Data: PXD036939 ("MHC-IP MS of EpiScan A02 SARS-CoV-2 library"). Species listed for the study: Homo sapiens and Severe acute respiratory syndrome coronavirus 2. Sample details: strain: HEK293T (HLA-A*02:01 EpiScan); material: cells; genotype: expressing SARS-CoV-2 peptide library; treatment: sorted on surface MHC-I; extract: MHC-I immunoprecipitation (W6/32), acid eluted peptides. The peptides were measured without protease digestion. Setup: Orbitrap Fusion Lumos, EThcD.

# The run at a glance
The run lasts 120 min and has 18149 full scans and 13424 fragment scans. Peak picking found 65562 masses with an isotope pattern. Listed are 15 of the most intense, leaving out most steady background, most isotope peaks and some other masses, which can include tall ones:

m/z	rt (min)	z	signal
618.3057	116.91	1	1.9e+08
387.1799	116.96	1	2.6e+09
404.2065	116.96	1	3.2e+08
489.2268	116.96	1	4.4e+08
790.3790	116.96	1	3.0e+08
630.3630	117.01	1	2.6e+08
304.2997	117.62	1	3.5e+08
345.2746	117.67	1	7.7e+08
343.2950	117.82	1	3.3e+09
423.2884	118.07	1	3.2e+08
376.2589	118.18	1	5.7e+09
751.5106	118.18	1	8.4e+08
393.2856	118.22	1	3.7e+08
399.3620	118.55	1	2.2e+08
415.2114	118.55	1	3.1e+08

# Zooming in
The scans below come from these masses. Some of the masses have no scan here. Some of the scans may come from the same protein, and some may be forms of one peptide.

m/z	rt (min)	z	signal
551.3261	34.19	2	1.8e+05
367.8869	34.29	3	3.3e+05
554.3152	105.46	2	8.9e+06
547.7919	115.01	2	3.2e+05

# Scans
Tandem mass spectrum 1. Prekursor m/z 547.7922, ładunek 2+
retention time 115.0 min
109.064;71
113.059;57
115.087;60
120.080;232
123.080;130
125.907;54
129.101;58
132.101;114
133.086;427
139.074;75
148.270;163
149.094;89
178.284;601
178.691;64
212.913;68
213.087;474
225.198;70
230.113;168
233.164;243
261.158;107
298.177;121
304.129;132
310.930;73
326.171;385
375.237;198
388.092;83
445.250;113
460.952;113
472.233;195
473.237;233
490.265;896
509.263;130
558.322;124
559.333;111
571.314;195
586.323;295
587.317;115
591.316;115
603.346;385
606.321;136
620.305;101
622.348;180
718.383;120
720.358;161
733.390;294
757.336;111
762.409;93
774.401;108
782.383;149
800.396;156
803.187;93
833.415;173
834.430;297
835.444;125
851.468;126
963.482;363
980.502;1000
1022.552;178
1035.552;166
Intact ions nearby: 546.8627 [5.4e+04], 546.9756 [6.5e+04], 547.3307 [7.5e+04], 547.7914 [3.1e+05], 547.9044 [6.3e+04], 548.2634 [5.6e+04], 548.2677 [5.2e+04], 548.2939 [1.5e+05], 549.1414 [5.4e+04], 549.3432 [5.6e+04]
Marked peaks: y1 +L 132.101, y4 +FTE 509.263, y5 +I 622.348, z5 606.321, b2 +FL 261.158, b4 +PD 473.237, b5 +I 586.323, b6 +F 733.390, b7 +T 834.430, b8 +E 963.482, c3 +FLP 375.237, c4 +D 490.265, c5 +I 603.346, c7 +FT 851.468, c8 +E 980.502, a2 233.164, int PD 213.087, int LPD 326.171, imm(F) 120.080
Interpretation: FLPDIFTEL 0.99
From: Toll-like receptor 4 (TLR4, O00206)

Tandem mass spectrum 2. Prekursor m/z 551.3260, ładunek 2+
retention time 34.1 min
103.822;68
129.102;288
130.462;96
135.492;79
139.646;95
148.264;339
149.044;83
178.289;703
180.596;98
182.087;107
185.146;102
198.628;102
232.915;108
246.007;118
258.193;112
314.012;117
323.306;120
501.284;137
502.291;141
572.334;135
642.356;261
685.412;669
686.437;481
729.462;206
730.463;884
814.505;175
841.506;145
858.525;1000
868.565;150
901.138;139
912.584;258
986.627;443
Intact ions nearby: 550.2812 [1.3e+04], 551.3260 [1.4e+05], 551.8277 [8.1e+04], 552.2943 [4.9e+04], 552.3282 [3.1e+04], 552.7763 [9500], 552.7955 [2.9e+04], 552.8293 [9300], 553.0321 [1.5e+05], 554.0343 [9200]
Marked peaks: z5 501.284, z6 +A 572.334, z7 +L 685.412, z9 +VK 912.584, b8 841.506, c6 730.463, c8 +AG 858.525, c9 +K 986.627, c6-H 729.462
Interpretation: [+42.0106]-MVKLAKAGKN 0.99
From: Nucleolin (NCL, P19338)

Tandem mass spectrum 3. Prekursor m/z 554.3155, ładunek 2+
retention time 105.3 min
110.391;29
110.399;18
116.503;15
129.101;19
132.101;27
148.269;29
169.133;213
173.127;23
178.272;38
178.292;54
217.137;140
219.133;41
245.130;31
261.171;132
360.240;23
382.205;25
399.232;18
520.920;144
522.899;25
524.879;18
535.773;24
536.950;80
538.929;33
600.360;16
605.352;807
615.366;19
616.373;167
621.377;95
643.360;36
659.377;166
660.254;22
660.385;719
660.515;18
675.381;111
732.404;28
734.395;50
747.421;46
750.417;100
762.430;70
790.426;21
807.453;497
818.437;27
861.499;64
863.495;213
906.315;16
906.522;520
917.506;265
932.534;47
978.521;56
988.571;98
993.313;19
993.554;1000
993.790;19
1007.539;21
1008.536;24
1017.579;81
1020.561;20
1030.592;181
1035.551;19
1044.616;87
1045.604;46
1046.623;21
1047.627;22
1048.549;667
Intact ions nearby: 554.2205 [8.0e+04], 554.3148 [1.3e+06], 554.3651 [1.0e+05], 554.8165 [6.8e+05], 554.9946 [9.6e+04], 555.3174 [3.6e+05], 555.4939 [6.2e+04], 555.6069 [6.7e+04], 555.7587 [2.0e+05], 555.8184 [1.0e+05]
Marked peaks: y1 +L 132.101, y2 +S 219.133, y5 +RFV 621.377, y6 +E 750.417, y7 +I 863.495, z5 605.352, z6 +E 734.395, z8 +MI 978.521, b2 +LM 245.130, b5 +IER 643.360, b6 +F 790.426, c5 660.385, c6 +F 807.453, c7 +V 906.522, c8 +S 993.554, y6-H2O 732.404, c5-H 659.377, a2 217.137, a5 615.366, a6 762.430, int IER 399.232
Interpretation: LMIERFVSL 0.98
From: Replicase polyprotein 1ab (rep, P0DTD1, Severe acute respiratory syndrome coronavirus 2)

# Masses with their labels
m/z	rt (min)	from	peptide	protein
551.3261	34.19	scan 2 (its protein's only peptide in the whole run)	[+42.0106]-MVKLAKAGKN	NCL (rests on one peptide)
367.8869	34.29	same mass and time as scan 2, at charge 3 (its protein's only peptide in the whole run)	[+42.0106]-MVKLAKAGKN	NCL (rests on one peptide)
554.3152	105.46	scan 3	LMIERFVSL	rep
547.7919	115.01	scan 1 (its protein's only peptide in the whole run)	FLPDIFTEL	TLR4 (rests on one peptide)